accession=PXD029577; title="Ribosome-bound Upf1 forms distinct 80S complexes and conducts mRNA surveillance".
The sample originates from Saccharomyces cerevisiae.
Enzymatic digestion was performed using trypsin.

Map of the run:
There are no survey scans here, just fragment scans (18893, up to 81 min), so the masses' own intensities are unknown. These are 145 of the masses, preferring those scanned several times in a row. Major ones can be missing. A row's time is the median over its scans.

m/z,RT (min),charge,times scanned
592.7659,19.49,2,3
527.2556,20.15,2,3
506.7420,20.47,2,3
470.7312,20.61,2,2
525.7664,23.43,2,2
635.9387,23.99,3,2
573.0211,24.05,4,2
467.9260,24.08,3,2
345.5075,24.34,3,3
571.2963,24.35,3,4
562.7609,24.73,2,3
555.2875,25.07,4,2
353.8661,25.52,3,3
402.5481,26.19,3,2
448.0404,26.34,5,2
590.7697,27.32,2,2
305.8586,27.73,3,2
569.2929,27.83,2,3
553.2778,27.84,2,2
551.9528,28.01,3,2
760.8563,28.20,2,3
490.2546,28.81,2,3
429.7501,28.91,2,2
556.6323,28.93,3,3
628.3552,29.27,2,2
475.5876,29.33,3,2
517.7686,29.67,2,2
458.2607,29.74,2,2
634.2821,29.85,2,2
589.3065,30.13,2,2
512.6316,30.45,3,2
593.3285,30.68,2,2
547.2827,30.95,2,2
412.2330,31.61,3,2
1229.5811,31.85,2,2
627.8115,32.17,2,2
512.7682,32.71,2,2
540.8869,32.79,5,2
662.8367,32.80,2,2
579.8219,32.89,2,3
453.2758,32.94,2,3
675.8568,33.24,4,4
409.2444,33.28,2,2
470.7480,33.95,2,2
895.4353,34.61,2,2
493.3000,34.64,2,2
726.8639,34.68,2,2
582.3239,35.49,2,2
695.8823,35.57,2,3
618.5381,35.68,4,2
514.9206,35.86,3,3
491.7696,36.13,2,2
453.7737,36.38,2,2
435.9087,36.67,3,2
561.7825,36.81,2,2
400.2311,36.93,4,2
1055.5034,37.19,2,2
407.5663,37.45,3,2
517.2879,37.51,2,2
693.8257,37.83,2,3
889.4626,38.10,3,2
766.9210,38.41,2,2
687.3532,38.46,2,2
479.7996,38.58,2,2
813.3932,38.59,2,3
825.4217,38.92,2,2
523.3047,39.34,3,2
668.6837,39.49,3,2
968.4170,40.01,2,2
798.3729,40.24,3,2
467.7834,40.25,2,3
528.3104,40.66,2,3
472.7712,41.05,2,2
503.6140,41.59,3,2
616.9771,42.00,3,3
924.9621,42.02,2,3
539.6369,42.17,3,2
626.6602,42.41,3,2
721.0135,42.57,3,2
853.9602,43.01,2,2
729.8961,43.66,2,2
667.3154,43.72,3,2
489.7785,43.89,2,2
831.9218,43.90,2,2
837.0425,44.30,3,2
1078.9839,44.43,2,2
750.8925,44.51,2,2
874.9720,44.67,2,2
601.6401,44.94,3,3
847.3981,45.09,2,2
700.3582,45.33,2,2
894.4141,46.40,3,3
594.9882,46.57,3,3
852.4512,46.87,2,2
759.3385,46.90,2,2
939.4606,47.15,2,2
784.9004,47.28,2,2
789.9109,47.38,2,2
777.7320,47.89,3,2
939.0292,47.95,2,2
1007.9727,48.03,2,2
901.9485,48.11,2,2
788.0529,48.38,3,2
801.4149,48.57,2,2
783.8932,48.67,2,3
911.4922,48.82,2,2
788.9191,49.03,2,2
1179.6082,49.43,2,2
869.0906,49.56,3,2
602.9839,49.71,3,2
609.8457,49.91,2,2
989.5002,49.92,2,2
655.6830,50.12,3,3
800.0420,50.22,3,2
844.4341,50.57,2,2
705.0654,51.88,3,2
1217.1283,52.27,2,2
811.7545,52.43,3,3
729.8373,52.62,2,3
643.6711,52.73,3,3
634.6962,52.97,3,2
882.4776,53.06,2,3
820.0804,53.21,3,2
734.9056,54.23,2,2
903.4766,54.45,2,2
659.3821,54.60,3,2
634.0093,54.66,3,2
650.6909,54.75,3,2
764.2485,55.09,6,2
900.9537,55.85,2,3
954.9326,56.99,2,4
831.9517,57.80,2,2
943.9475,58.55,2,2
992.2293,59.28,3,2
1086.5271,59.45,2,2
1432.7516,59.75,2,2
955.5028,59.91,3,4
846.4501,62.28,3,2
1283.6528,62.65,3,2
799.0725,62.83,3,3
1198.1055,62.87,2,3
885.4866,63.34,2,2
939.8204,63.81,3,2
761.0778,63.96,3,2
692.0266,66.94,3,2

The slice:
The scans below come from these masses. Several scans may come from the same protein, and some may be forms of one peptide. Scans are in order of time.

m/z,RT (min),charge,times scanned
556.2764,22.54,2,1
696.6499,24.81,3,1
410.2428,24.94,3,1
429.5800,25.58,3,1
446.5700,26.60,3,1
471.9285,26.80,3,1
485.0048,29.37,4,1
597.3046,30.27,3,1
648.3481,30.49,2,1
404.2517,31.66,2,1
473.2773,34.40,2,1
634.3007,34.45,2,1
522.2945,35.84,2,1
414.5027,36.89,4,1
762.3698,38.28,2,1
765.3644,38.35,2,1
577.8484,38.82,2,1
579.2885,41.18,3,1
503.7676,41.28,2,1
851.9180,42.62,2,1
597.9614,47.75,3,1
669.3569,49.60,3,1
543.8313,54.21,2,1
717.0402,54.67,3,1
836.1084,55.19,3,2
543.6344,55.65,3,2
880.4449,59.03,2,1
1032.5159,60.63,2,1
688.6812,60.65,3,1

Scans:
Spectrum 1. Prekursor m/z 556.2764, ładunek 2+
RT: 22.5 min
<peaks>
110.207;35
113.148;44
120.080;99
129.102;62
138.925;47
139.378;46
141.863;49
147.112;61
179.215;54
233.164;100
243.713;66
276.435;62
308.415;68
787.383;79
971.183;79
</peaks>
Fragment ions: y1 = 147.11, y1-H2O = 129.10
Peptide call: KM(+15.99)NDLVTM(+15.99)K (about even)

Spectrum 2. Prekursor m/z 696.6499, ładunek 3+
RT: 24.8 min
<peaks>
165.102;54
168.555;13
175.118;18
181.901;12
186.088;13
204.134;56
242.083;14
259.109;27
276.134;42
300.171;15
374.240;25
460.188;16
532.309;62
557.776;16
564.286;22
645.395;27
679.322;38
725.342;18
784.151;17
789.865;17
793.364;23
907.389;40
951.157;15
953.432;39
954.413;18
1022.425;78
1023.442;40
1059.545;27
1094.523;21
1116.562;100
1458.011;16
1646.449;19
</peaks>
Fragment ions: y1 = 175.12, y4 = 564.29, y5 = 679.32, y6 = 793.36, y7 = 907.39, y8 = 1022.43, b6 = 725.34, b8 = 953.43
Peptide call: LC(+57.02)HSLNNNIDNNDNFQR (almost certain)

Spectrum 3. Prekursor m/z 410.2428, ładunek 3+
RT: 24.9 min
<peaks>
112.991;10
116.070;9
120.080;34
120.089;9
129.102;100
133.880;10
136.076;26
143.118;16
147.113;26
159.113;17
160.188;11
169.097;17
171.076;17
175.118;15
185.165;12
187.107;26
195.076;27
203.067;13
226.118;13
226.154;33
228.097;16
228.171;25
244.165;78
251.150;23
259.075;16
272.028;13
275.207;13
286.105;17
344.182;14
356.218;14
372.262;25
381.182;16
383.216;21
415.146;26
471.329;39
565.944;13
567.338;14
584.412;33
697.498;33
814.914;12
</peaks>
Fragment ions: y1 = 147.11, y2 = 244.17, y3 = 372.26, y4 = 471.33, y5 = 584.41, y6 = 697.50, y1-H2O = 129.10, y2-H2O = 226.15, a2 = 187.11, int(TEL) = 344.18, int(ELI) = 356.22
Peptide call: VDSTELIVKPK (almost certain)

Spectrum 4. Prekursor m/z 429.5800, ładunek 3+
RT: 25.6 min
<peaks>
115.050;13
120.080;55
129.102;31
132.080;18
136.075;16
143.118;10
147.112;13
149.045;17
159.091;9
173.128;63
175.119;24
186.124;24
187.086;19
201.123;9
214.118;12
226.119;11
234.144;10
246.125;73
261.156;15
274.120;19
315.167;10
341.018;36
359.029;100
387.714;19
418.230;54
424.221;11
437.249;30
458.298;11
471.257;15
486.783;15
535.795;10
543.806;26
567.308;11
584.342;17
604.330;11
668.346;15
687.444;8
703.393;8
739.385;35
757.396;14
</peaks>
Fragment ions: y1 = 147.11, y2 = 234.14, y4 = 418.23, y6 = 604.33, y7 = 703.39, b4 = 471.26, b5 = 584.34, y1-H2O = 129.10, b2-NH3 = 226.12, b5-NH3 = 567.31
Peptide call: KNDIIVSVPSSK (almost certain)

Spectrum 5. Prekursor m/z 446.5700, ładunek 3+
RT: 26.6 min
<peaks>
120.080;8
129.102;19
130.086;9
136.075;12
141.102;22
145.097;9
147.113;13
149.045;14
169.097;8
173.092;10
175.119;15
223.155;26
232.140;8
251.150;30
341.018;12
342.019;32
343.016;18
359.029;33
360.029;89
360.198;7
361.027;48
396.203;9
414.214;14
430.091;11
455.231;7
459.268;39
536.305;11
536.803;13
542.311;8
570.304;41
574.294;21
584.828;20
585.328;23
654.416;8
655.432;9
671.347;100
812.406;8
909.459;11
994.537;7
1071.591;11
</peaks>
Fragment ions: y1 = 175.12, y3 = 360.20, y4 = 459.27, y5 = 574.29, y6 = 671.35, b2 = 251.15, b3 = 414.21, b5 = 570.30, b3-H2O = 396.20, a2 = 223.16, a5 = 542.31, imm(Y) = 136.08
Peptide call: HIYVGPPDVNAR (almost certain)

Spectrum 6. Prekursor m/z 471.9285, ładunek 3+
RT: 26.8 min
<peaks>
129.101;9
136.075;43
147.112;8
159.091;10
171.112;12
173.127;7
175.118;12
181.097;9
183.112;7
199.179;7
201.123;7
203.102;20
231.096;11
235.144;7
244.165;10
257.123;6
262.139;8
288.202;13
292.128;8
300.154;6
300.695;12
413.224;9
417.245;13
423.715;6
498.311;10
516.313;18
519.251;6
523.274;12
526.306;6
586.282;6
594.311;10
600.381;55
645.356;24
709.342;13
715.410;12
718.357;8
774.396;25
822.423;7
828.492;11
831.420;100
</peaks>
Fragment ions: y1 = 147.11, y5 = 600.38, y5^2 = 300.70, y6 = 715.41, y7 = 828.49, b2 = 231.10, b6 = 586.28, y1-H2O = 129.10, a2 = 203.10, int(AAN) = 257.12
Peptide call: TEAANVLDPSLRK (highly likely)

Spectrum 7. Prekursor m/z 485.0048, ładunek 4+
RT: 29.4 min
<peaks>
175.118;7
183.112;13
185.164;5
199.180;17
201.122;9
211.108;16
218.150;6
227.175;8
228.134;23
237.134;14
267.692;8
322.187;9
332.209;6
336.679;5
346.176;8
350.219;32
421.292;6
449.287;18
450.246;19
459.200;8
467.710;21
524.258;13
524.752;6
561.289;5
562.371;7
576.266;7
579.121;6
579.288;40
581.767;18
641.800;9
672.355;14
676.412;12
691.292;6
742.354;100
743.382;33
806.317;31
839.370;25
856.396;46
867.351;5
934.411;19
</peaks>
Fragment ions: y2 = 218.15, y5 = 576.27, y6 = 691.29, y7 = 806.32, y8 = 934.41, y8^2 = 467.71, y10^2 = 581.77, b3 = 350.22, b4 = 449.29, b5 = 562.37, b6 = 676.41, y2-NH3 = 201.12, y8-NH3^2 = 459.20, b3-H2O = 332.21, a2 = 185.16, a4 = 421.29
Peptide call: IVHVINVDIKDDDENAK (almost certain)
Further peaks fit a co-eluting peptide: LNYEQFR (2+), giving y1 = 175.12, b2 = 228.13, y2 = 322.19, y3 = 450.25, y4 = 579.29, y5 = 742.35, y6 = 856.40

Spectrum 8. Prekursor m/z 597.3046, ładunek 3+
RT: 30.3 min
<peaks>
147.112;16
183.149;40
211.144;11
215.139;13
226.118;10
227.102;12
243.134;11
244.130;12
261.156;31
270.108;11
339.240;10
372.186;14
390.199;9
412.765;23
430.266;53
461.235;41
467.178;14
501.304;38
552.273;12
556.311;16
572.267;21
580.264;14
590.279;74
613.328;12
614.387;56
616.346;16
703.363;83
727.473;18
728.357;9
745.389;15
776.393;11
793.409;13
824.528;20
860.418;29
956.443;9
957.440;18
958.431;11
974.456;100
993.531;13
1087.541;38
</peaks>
Fragment ions: y1 = 147.11, y2 = 261.16, y3 = 390.20, y4 = 461.24, y5 = 590.28, y6 = 703.36, b3 = 339.24, b5 = 616.35, b6 = 745.39, b7 = 860.42, b8 = 974.46, b9 = 1087.54, y2-NH3 = 244.13, y3-H2O = 372.19, y5-H2O = 572.27, b6-NH3 = 728.36, b8-H2O = 956.44, b8-NH3 = 957.44, int(PI-CO) = 183.15, int(PI) = 211.14, int(IE-CO) = 215.14, int(IE) = 243.13
Peptide call: KPINYEDNIIEAENK (almost certain)

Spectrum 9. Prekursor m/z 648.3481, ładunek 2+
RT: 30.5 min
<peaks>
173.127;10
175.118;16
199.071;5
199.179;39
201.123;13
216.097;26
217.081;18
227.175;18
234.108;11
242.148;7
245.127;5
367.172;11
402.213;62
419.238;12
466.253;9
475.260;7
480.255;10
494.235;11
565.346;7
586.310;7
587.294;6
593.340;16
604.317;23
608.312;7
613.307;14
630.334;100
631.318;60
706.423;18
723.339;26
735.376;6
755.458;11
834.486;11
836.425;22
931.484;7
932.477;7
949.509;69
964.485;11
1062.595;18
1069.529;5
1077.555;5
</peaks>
Fragment ions: y2 = 234.11, y9 = 1069.53, b2 = 227.18, b5 = 593.34, b6 = 706.42, b7 = 834.49, b8 = 949.51, b8^2 = 475.26, b9 = 1062.60, y2-H2O = 216.10, y2-NH3 = 217.08, b8-H2O = 931.48, b8-NH3 = 932.48, b8-H2O^2 = 466.25, a2 = 199.18, a5 = 565.35, int(TQH) = 367.17, int(LTQH) = 480.26, int(HLQD) = 494.24
Peptide call: ILTQHLQDLQS (almost certain)

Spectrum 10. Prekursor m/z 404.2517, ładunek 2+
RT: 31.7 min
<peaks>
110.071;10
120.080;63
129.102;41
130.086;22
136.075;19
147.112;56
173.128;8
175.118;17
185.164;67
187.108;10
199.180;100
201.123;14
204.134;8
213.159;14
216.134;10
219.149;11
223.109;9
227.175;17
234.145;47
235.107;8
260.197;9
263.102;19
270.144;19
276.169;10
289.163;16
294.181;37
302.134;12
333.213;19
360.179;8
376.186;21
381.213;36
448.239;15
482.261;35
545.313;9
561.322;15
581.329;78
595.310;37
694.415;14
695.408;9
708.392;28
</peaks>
Fragment ions: y1 = 147.11, y2 = 294.18, y3 = 381.21, y4 = 482.26, y5 = 581.33, y6 = 694.42, b2 = 227.18, y1-H2O = 129.10, y1-NH3 = 130.09, y2-H2O = 276.17, a2 = 199.18, int(VT-CO) = 173.13, int(VT) = 201.12, int(SF) = 235.11, imm(F) = 120.08
Peptide call: LIVTSFK (almost certain)
Further peaks fit a co-eluting peptide: VLFDVSK (2+), giving b2 = 213.16, y2 = 234.15, y3 = 333.21, y4 = 448.24, y5 = 595.31, y6 = 708.39

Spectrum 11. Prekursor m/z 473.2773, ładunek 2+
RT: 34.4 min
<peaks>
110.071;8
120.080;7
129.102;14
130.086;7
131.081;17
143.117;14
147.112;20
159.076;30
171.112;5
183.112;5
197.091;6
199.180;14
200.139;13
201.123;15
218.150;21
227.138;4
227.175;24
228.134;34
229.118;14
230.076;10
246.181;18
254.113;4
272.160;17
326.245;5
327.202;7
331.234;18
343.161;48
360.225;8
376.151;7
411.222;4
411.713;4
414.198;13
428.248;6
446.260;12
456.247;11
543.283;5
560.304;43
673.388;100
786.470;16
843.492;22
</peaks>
Fragment ions: y1 = 147.11, y2 = 218.15, y3 = 331.23, y4 = 446.26, y5 = 560.30, y6 = 673.39, y7 = 786.47, y8 = 843.49, b2 = 159.08, b3 = 272.16, y1-H2O = 129.10, y1-NH3 = 130.09, y2-H2O = 200.14, y2-NH3 = 201.12, y4-H2O = 428.25, y5-NH3 = 543.28, a2 = 131.08, int(GI-CO) = 143.12, int(GI) = 171.11, int(IL-CO) = 199.18, int(IL) = 227.18, int(LN) = 228.13, int(DL) = 229.12, int(ND) = 230.08, int(LND) = 343.16, int(NDLA) = 414.20, int(ILND) = 456.25
Peptide call: TGILNDLAK with an M+1 precursor (highly likely)

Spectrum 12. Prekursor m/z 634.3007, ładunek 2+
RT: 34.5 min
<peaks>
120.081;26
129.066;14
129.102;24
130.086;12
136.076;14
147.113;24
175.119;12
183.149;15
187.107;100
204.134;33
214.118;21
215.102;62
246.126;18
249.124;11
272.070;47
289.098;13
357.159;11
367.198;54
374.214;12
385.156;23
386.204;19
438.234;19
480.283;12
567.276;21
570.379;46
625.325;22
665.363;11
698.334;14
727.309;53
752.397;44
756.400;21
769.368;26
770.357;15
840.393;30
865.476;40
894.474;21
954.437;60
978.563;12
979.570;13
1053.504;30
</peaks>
Fragment ions: y1 = 147.11, y4 = 438.23, y5 = 567.28, y6 = 727.31, y7 = 840.39, y8 = 954.44, y9 = 1053.50, b2 = 215.10, y1-H2O = 129.10, y1-NH3 = 130.09, a2 = 187.11, int(VN) = 214.12, imm(F) = 120.08
Peptide call: DVVNIC(+57.02)EGSFK (almost certain)
Further peaks fit a co-eluting peptide: QC(+57.02)LISNAIYGK (2+), giving y2 = 204.13, b2 = 289.10, y3 = 367.20, y4 = 480.28, y6 = 665.36, y7 = 752.40, y8 = 865.48, y9 = 978.56

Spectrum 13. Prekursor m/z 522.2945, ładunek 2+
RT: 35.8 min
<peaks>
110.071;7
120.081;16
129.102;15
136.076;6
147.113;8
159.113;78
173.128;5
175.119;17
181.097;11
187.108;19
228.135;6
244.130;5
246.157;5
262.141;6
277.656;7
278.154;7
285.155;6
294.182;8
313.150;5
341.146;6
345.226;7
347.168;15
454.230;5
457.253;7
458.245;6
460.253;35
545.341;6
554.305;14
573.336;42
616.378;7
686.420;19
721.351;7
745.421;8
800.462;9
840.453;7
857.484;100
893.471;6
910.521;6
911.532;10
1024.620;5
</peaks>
Fragment ions: y1 = 175.12, y3 = 347.17, y4 = 460.25, y5 = 573.34, y6 = 686.42, y7 = 800.46, y8 = 857.48, b2 = 187.11, b3 = 244.13, y8-NH3 = 840.45, b4-NH3 = 341.15, b5-NH3 = 454.23, a2 = 159.11, int(NL) = 228.14, int(GNL) = 285.16
Peptide call: SVGNLILGDR (almost certain)

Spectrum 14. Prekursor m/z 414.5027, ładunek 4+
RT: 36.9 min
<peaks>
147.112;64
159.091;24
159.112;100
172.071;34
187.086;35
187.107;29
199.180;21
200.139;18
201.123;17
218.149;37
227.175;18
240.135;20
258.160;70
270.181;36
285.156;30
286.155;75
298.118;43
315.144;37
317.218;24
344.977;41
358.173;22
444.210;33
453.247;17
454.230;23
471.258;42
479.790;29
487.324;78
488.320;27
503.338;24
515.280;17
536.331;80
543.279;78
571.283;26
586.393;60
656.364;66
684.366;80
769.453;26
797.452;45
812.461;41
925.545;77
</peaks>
Fragment ions: y1 = 147.11, y8^2 = 479.79, y9^2 = 536.33, b2 = 187.11, b4 = 358.17, b5 = 471.26, b5-H2O = 453.25, b5-NH3 = 454.23, a2 = 159.11, int(GNL) = 285.16
Peptide call: SVGNLILGDRLELKK (highly likely)

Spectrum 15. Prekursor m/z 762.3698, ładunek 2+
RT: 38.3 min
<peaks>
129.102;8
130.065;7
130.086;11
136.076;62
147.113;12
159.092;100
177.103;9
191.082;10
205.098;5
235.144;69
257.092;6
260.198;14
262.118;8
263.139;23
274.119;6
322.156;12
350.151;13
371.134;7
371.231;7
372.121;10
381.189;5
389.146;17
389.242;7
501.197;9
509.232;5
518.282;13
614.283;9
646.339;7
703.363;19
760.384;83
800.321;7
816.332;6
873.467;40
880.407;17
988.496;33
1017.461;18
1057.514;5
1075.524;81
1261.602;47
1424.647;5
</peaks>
Fragment ions: y1 = 147.11, y2 = 260.20, y3 = 389.24, y4 = 518.28, y5 = 646.34, y6 = 703.36, y7 = 760.38, y8 = 873.47, y9 = 988.50, y10 = 1075.52, y11 = 1261.60, b2 = 263.14, y1-H2O = 129.10, y1-NH3 = 130.09, y3-H2O = 371.23, y10-H2O = 1057.51, a2 = 235.14, int(WS) = 274.12, int(YW-CO) = 322.16, int(YW) = 350.15, int(WSD-H2O) = 371.13, int(WSD) = 389.15, imm(Y) = 136.08, imm(W) = 159.09
Peptide call: VYWSDIGGQEELK (almost certain)

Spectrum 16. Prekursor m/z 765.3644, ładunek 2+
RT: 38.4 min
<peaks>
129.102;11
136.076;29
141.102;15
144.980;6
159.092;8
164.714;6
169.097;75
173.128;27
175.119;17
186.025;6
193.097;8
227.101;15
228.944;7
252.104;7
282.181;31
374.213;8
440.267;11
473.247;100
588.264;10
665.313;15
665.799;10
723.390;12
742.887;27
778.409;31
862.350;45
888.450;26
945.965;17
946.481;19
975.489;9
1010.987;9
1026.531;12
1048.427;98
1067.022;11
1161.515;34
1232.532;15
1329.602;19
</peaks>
Fragment ions: y1 = 175.12, y4 = 473.25, y5 = 588.26, y7 = 862.35, y8 = 1048.43, y9 = 1161.52, y10 = 1232.53, y11 = 1329.60, y11^2 = 665.31, a2 = 173.13, int(PA-CO) = 141.10, int(PA) = 169.10, int(IPA) = 282.18, imm(W) = 159.09
Peptide call: SIPAIWNC(+57.02)DPNSR (almost certain)

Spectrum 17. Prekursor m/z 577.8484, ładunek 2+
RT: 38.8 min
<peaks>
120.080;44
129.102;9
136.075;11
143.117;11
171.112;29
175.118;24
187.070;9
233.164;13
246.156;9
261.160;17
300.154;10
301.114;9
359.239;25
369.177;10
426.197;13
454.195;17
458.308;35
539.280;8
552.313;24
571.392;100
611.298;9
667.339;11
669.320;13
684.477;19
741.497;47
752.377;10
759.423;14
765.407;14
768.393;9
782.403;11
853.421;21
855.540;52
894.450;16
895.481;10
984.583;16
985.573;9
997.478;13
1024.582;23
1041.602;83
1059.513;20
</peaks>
Fragment ions: y1 = 175.12, y2 = 246.16, y3 = 359.24, y4 = 458.31, y5 = 571.39, y6 = 684.48, y7 = 741.50, y8 = 855.54, y9 = 984.58, y10 = 1041.60, b2 = 171.11, b3 = 300.15, y10-NH3 = 1024.58, b5-NH3 = 454.20, a2 = 143.12, int(GE) = 187.07, int(GEN) = 301.11
Peptide call: IGENGILVIAR (almost certain)

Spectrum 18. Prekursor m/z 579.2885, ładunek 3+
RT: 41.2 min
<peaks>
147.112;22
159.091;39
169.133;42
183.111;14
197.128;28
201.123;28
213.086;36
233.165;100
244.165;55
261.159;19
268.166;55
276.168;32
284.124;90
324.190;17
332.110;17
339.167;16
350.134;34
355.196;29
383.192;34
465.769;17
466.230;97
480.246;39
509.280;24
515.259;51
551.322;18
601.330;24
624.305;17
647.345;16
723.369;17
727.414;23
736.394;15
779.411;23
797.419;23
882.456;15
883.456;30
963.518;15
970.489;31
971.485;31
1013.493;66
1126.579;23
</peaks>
Fragment ions: y1 = 147.11, y2 = 244.17, y6 = 797.42, y8 = 1013.49, y9 = 1126.58, b2 = 261.16, b6 = 723.37, y6-H2O = 779.41, a2 = 233.17, int(SED) = 332.11, int(EGY) = 350.13
Peptide call: FIEGYISEDYFKPK (highly likely)

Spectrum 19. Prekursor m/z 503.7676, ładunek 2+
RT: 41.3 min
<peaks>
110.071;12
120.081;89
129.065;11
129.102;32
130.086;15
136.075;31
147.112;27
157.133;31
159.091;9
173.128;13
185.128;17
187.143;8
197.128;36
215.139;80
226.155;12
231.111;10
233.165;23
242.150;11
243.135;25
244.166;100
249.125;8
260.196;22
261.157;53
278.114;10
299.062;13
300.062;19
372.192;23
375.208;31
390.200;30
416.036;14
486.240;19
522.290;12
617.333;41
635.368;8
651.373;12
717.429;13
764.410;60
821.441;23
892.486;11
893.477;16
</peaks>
Fragment ions: y1 = 147.11, y2 = 244.17, y3 = 375.21, y5 = 617.33, y6 = 764.41, b2 = 243.14, b3 = 390.20, y1-H2O = 129.10, y1-NH3 = 130.09, y2-H2O = 226.16, y4-H2O = 486.24, b3-H2O = 372.19, a2 = 215.14, imm(F) = 120.08
Peptide call: EIFLEMPK (almost certain)

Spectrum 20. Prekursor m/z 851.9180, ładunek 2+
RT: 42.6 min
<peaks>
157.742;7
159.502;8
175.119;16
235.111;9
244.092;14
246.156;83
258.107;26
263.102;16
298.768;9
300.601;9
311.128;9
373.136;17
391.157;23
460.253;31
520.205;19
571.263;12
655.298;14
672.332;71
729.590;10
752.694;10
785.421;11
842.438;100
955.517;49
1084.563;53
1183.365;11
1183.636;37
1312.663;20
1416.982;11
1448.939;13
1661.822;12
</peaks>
Fragment ions: y1 = 175.12, y2 = 246.16, y4 = 460.25, y6 = 672.33, y7 = 785.42, y8 = 842.44, y9 = 955.52, y10 = 1084.56, y11 = 1183.64, y12 = 1312.66, b2 = 263.10, b3 = 391.16, b4 = 520.21, y6-NH3 = 655.30, a2 = 235.11, int(DQ) = 244.09, int(QE) = 258.11, int(DQE) = 373.14
Peptide call: FDQEVEIGIPDVDAR (almost certain)

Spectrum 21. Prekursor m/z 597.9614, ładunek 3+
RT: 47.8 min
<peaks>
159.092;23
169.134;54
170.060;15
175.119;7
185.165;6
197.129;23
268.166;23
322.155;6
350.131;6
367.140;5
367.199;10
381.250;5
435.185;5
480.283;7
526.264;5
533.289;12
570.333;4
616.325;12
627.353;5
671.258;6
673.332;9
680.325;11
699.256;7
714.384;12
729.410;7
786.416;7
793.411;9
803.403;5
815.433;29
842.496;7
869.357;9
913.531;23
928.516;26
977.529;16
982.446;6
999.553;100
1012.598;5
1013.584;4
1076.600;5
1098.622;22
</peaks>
Fragment ions: y1 = 175.12, b9 = 982.45, y7-NH3 = 793.41, y14-H2O^2 = 803.40
Peptide call: APPMMSHMVPAQEPIR (about even)

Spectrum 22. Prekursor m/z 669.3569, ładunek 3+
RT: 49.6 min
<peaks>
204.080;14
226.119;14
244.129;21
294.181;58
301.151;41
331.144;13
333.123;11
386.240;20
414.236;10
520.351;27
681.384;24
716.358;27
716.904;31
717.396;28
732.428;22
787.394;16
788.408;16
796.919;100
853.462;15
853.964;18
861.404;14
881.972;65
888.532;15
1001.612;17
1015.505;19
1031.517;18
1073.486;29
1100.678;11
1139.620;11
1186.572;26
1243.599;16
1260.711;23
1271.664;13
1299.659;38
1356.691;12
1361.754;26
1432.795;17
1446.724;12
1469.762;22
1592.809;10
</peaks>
Fragment ions: y2 = 294.18, y4 = 520.35, y6 = 732.43, y7 = 888.53, y8 = 1001.61, y9 = 1100.68, y10 = 1260.71, y11 = 1361.75, y11^2 = 681.38, y12 = 1432.80, y12^2 = 716.90, y13 = 1592.81, y13^2 = 796.92, y14^2 = 853.46, y15^2 = 881.97, b3 = 244.13, b4 = 301.15, b5 = 414.24, y13-NH3^2 = 788.41, b3-H2O = 226.12, a5 = 386.24, int(GIC(+57.02)) = 331.14, int(C(+57.02)AT) = 333.12, y14^2 isotope = 853.96
Peptide call: SGVGIC(+57.02)ATC(+57.02)VLRPDLLFK (almost certain)

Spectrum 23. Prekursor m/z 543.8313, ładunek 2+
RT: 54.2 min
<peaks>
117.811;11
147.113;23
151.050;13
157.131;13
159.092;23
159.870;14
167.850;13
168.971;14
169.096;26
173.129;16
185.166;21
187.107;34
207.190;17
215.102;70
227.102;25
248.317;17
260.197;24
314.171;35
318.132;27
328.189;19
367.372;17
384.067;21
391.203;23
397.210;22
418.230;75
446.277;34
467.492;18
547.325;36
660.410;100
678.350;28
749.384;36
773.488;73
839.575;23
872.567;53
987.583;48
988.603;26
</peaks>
Fragment ions: y1 = 147.11, y2 = 260.20, y3 = 446.28, y4 = 547.33, y5 = 660.41, y6 = 773.49, y7 = 872.57, y8 = 987.58, b2 = 215.10, b3 = 314.17, a2 = 187.11, int(DVL) = 328.19, imm(W) = 159.09
Peptide call: VDVLLTWLK (almost certain)

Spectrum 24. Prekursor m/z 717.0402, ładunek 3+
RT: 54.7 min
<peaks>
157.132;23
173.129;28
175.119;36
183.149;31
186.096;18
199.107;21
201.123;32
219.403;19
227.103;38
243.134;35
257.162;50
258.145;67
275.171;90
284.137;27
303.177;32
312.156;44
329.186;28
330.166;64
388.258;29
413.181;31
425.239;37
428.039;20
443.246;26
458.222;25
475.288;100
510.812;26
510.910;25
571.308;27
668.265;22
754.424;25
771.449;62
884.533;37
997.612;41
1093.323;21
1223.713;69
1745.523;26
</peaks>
Fragment ions: y1 = 175.12, y2 = 303.18, y6 = 771.45, y7 = 884.53, y8 = 997.61, y10 = 1223.71, y6-NH3 = 754.42, int(PWE) = 413.18
Peptide call: TSNPNPWEPELLNQLIQR (highly likely)

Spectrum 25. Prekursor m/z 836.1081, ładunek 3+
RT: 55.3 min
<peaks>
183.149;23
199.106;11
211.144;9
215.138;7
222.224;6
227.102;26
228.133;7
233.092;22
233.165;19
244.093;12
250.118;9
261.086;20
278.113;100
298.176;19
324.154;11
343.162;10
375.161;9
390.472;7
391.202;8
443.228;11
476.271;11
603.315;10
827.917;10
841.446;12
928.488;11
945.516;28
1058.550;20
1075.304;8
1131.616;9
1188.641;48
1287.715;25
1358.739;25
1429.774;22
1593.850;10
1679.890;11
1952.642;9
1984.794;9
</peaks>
Fragment ions: y4 = 476.27, y10 = 1131.62, y11 = 1188.64, y12 = 1287.72, y13 = 1358.74, y14 = 1429.77, y16 = 1679.89, y18^2 = 945.52, y20^2 = 1058.55, b2 = 278.11, b3 = 391.20, b2-NH3 = 261.09, a2 = 250.12, int(LP-CO) = 183.15, int(PE-CO) = 199.11, int(LP) = 211.14, int(PE) = 227.10, int(NL) = 228.13, int(PLS) = 298.18, int(PEP) = 324.15, int(GGLD) = 343.16, int(PLSYAA) = 603.32
Peptide call: YNLPEPLSYAAVGGLDKEIESLK (highly likely)

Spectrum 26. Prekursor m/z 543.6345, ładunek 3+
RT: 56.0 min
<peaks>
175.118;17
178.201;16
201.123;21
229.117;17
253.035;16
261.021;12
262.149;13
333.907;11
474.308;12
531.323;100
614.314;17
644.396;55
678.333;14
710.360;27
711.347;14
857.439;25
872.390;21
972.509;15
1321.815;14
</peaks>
Fragment ions: y1 = 175.12, y2 = 262.15, y4 = 474.31, y5 = 531.32, y6 = 644.40, b5 = 614.31, b7 = 872.39
Peptide call: (+42.01)-SDKIQEEILGLVSR (almost certain)

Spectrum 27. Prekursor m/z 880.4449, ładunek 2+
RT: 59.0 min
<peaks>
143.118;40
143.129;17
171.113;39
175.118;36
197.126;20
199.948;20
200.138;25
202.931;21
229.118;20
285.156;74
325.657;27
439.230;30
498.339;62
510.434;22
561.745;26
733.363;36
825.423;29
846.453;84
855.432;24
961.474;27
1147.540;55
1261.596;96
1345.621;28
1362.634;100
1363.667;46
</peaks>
Fragment ions: y1 = 175.12, y3 = 439.23, y5 = 733.36, y6 = 846.45, y7 = 961.47, y8 = 1147.54, y9 = 1261.60, y10 = 1362.63, b2 = 171.11, b3 = 285.16, y10-NH3 = 1345.62, a2 = 143.12, int(DL) = 229.12
Peptide call: AVNLTNWDLFFYTR (almost certain)

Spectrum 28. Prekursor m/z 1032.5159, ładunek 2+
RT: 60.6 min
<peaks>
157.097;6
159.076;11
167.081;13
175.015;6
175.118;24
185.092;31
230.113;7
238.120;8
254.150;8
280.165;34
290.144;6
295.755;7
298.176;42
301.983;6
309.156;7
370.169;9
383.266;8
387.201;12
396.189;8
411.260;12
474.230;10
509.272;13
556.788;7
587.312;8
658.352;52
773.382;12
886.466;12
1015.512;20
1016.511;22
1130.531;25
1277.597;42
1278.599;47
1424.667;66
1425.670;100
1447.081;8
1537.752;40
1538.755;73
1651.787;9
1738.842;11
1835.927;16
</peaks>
Fragment ions: y1 = 175.12, y2 = 290.14, y3 = 387.20, y4 = 474.23, y5 = 587.31, y6 = 658.35, y7 = 773.38, y8 = 886.47, y9 = 1015.51, y10 = 1130.53, y11 = 1277.60, y12 = 1424.67, y13 = 1537.75, b2 = 159.08, b3 = 230.11, y3-NH3 = 370.17, b4-H2O = 309.16, b5-H2O = 396.19, b6-H2O = 509.27, int(PS-CO) = 157.10, int(PS-H2O) = 167.08, int(PS) = 185.09, int(PSI-H2O) = 280.17, int(PSI) = 298.18, int(PSII) = 411.26, y9 isotope = 1016.51, y11 isotope = 1278.60, y12 isotope = 1425.67, y13 isotope = 1538.76
Peptide call: SAAPSIIFFDEIDALSPDR (almost certain)

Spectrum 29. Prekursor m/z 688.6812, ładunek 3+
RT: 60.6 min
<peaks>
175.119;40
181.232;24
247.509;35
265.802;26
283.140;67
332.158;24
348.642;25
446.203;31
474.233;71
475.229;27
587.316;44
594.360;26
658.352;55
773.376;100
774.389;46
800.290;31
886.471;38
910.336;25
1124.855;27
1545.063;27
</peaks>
Same neutral mass as scan 28, at another charge and at about the same time. The peaks in common include scan 28's y1, y4, y5, y6, y7 and y8.
Fragment ions: y1 = 175.12, y4 = 474.23, y5 = 587.32, y6 = 658.35, y7 = 773.38, y8 = 886.47
Peptide call: SAAPSIIFFDEIDALSPDR (highly likely)

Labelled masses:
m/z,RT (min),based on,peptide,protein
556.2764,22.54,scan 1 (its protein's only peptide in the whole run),KM(+15.99)NDLVTM(+15.99)K (uncertain),"MLH3, if the peptide is right (rests on one peptide)"
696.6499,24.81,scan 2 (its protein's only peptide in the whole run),LC(+57.02)HSLNNNIDNNDNFQR,YFR045W (or a close relative) (rests on one peptide)
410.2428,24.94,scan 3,VDSTELIVKPK,UGO1
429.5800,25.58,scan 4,KNDIIVSVPSSK,RKM2
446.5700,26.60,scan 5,HIYVGPPDVNAR,AFG2
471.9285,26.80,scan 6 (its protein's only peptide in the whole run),TEAANVLDPSLRK,BRR2 (rests on one peptide)
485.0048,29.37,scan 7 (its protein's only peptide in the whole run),IVHVINVDIKDDDENAK,SSU72 (rests on one peptide)
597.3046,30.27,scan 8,KPINYEDNIIEAENK,RKM2
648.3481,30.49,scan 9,ILTQHLQDLQS,RKM2
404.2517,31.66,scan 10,LIVTSFK,UGO1
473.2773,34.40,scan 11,TGILNDLAK with an M+1 precursor,SPB1
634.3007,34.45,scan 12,DVVNIC(+57.02)EGSFK,ADI1
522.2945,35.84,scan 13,SVGNLILGDR,AFG2
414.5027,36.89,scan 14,SVGNLILGDRLELKK,AFG2
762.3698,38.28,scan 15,VYWSDIGGQEELK,AFG2
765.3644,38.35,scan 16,SIPAIWNC(+57.02)DPNSR,RKM2
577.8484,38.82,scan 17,IGENGILVIAR,AFG2
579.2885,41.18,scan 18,FIEGYISEDYFKPK,RKM2
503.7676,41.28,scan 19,EIFLEMPK,AFG2
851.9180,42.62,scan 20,FDQEVEIGIPDVDAR,AFG2
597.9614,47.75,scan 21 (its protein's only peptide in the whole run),APPMMSHMVPAQEPIR (uncertain),"MSB1, if the peptide is right (rests on one peptide)"
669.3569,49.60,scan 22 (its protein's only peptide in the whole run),SGVGIC(+57.02)ATC(+57.02)VLRPDLLFK,VMA3 (rests on one peptide)
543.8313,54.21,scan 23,VDVLLTWLK,RKM2
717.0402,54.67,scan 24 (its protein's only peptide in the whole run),TSNPNPWEPELLNQLIQR,KTI12 (rests on one peptide)
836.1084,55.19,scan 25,YNLPEPLSYAAVGGLDKEIESLK,AFG2
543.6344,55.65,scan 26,(+42.01)-SDKIQEEILGLVSR,MDM20
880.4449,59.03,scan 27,AVNLTNWDLFFYTR,MSS51
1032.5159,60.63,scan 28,SAAPSIIFFDEIDALSPDR,AFG2
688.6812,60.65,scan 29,SAAPSIIFFDEIDALSPDR,AFG2

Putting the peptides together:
- Scans 3 and 10: 2 peptides of Mitochondrial fusion and transport protein UGO1 (UGO1, Q03327). These scans cover residues 318-324 and 440-450 of its 502 residues.
- Scans 4, 8, 9, 16, 18 and 23: 6 peptides of Ribosomal lysine N-methyltransferase 2 (RKM2, Q03942). These scans cover residues 5-13, 45-56, 84-98, 163-175, 407-420 and 469-479 of its 479 residues.
- Scans 5, 13, 14, 15, 17, 19, 20, 25, 28 and 29: 9 peptides of ATPase family gene 2 protein (AFG2, P32794). These scans cover residues 74-84, 104-118, 236-258, 405-419, 505-525, 607-625 and 678-689 of its 780 residues.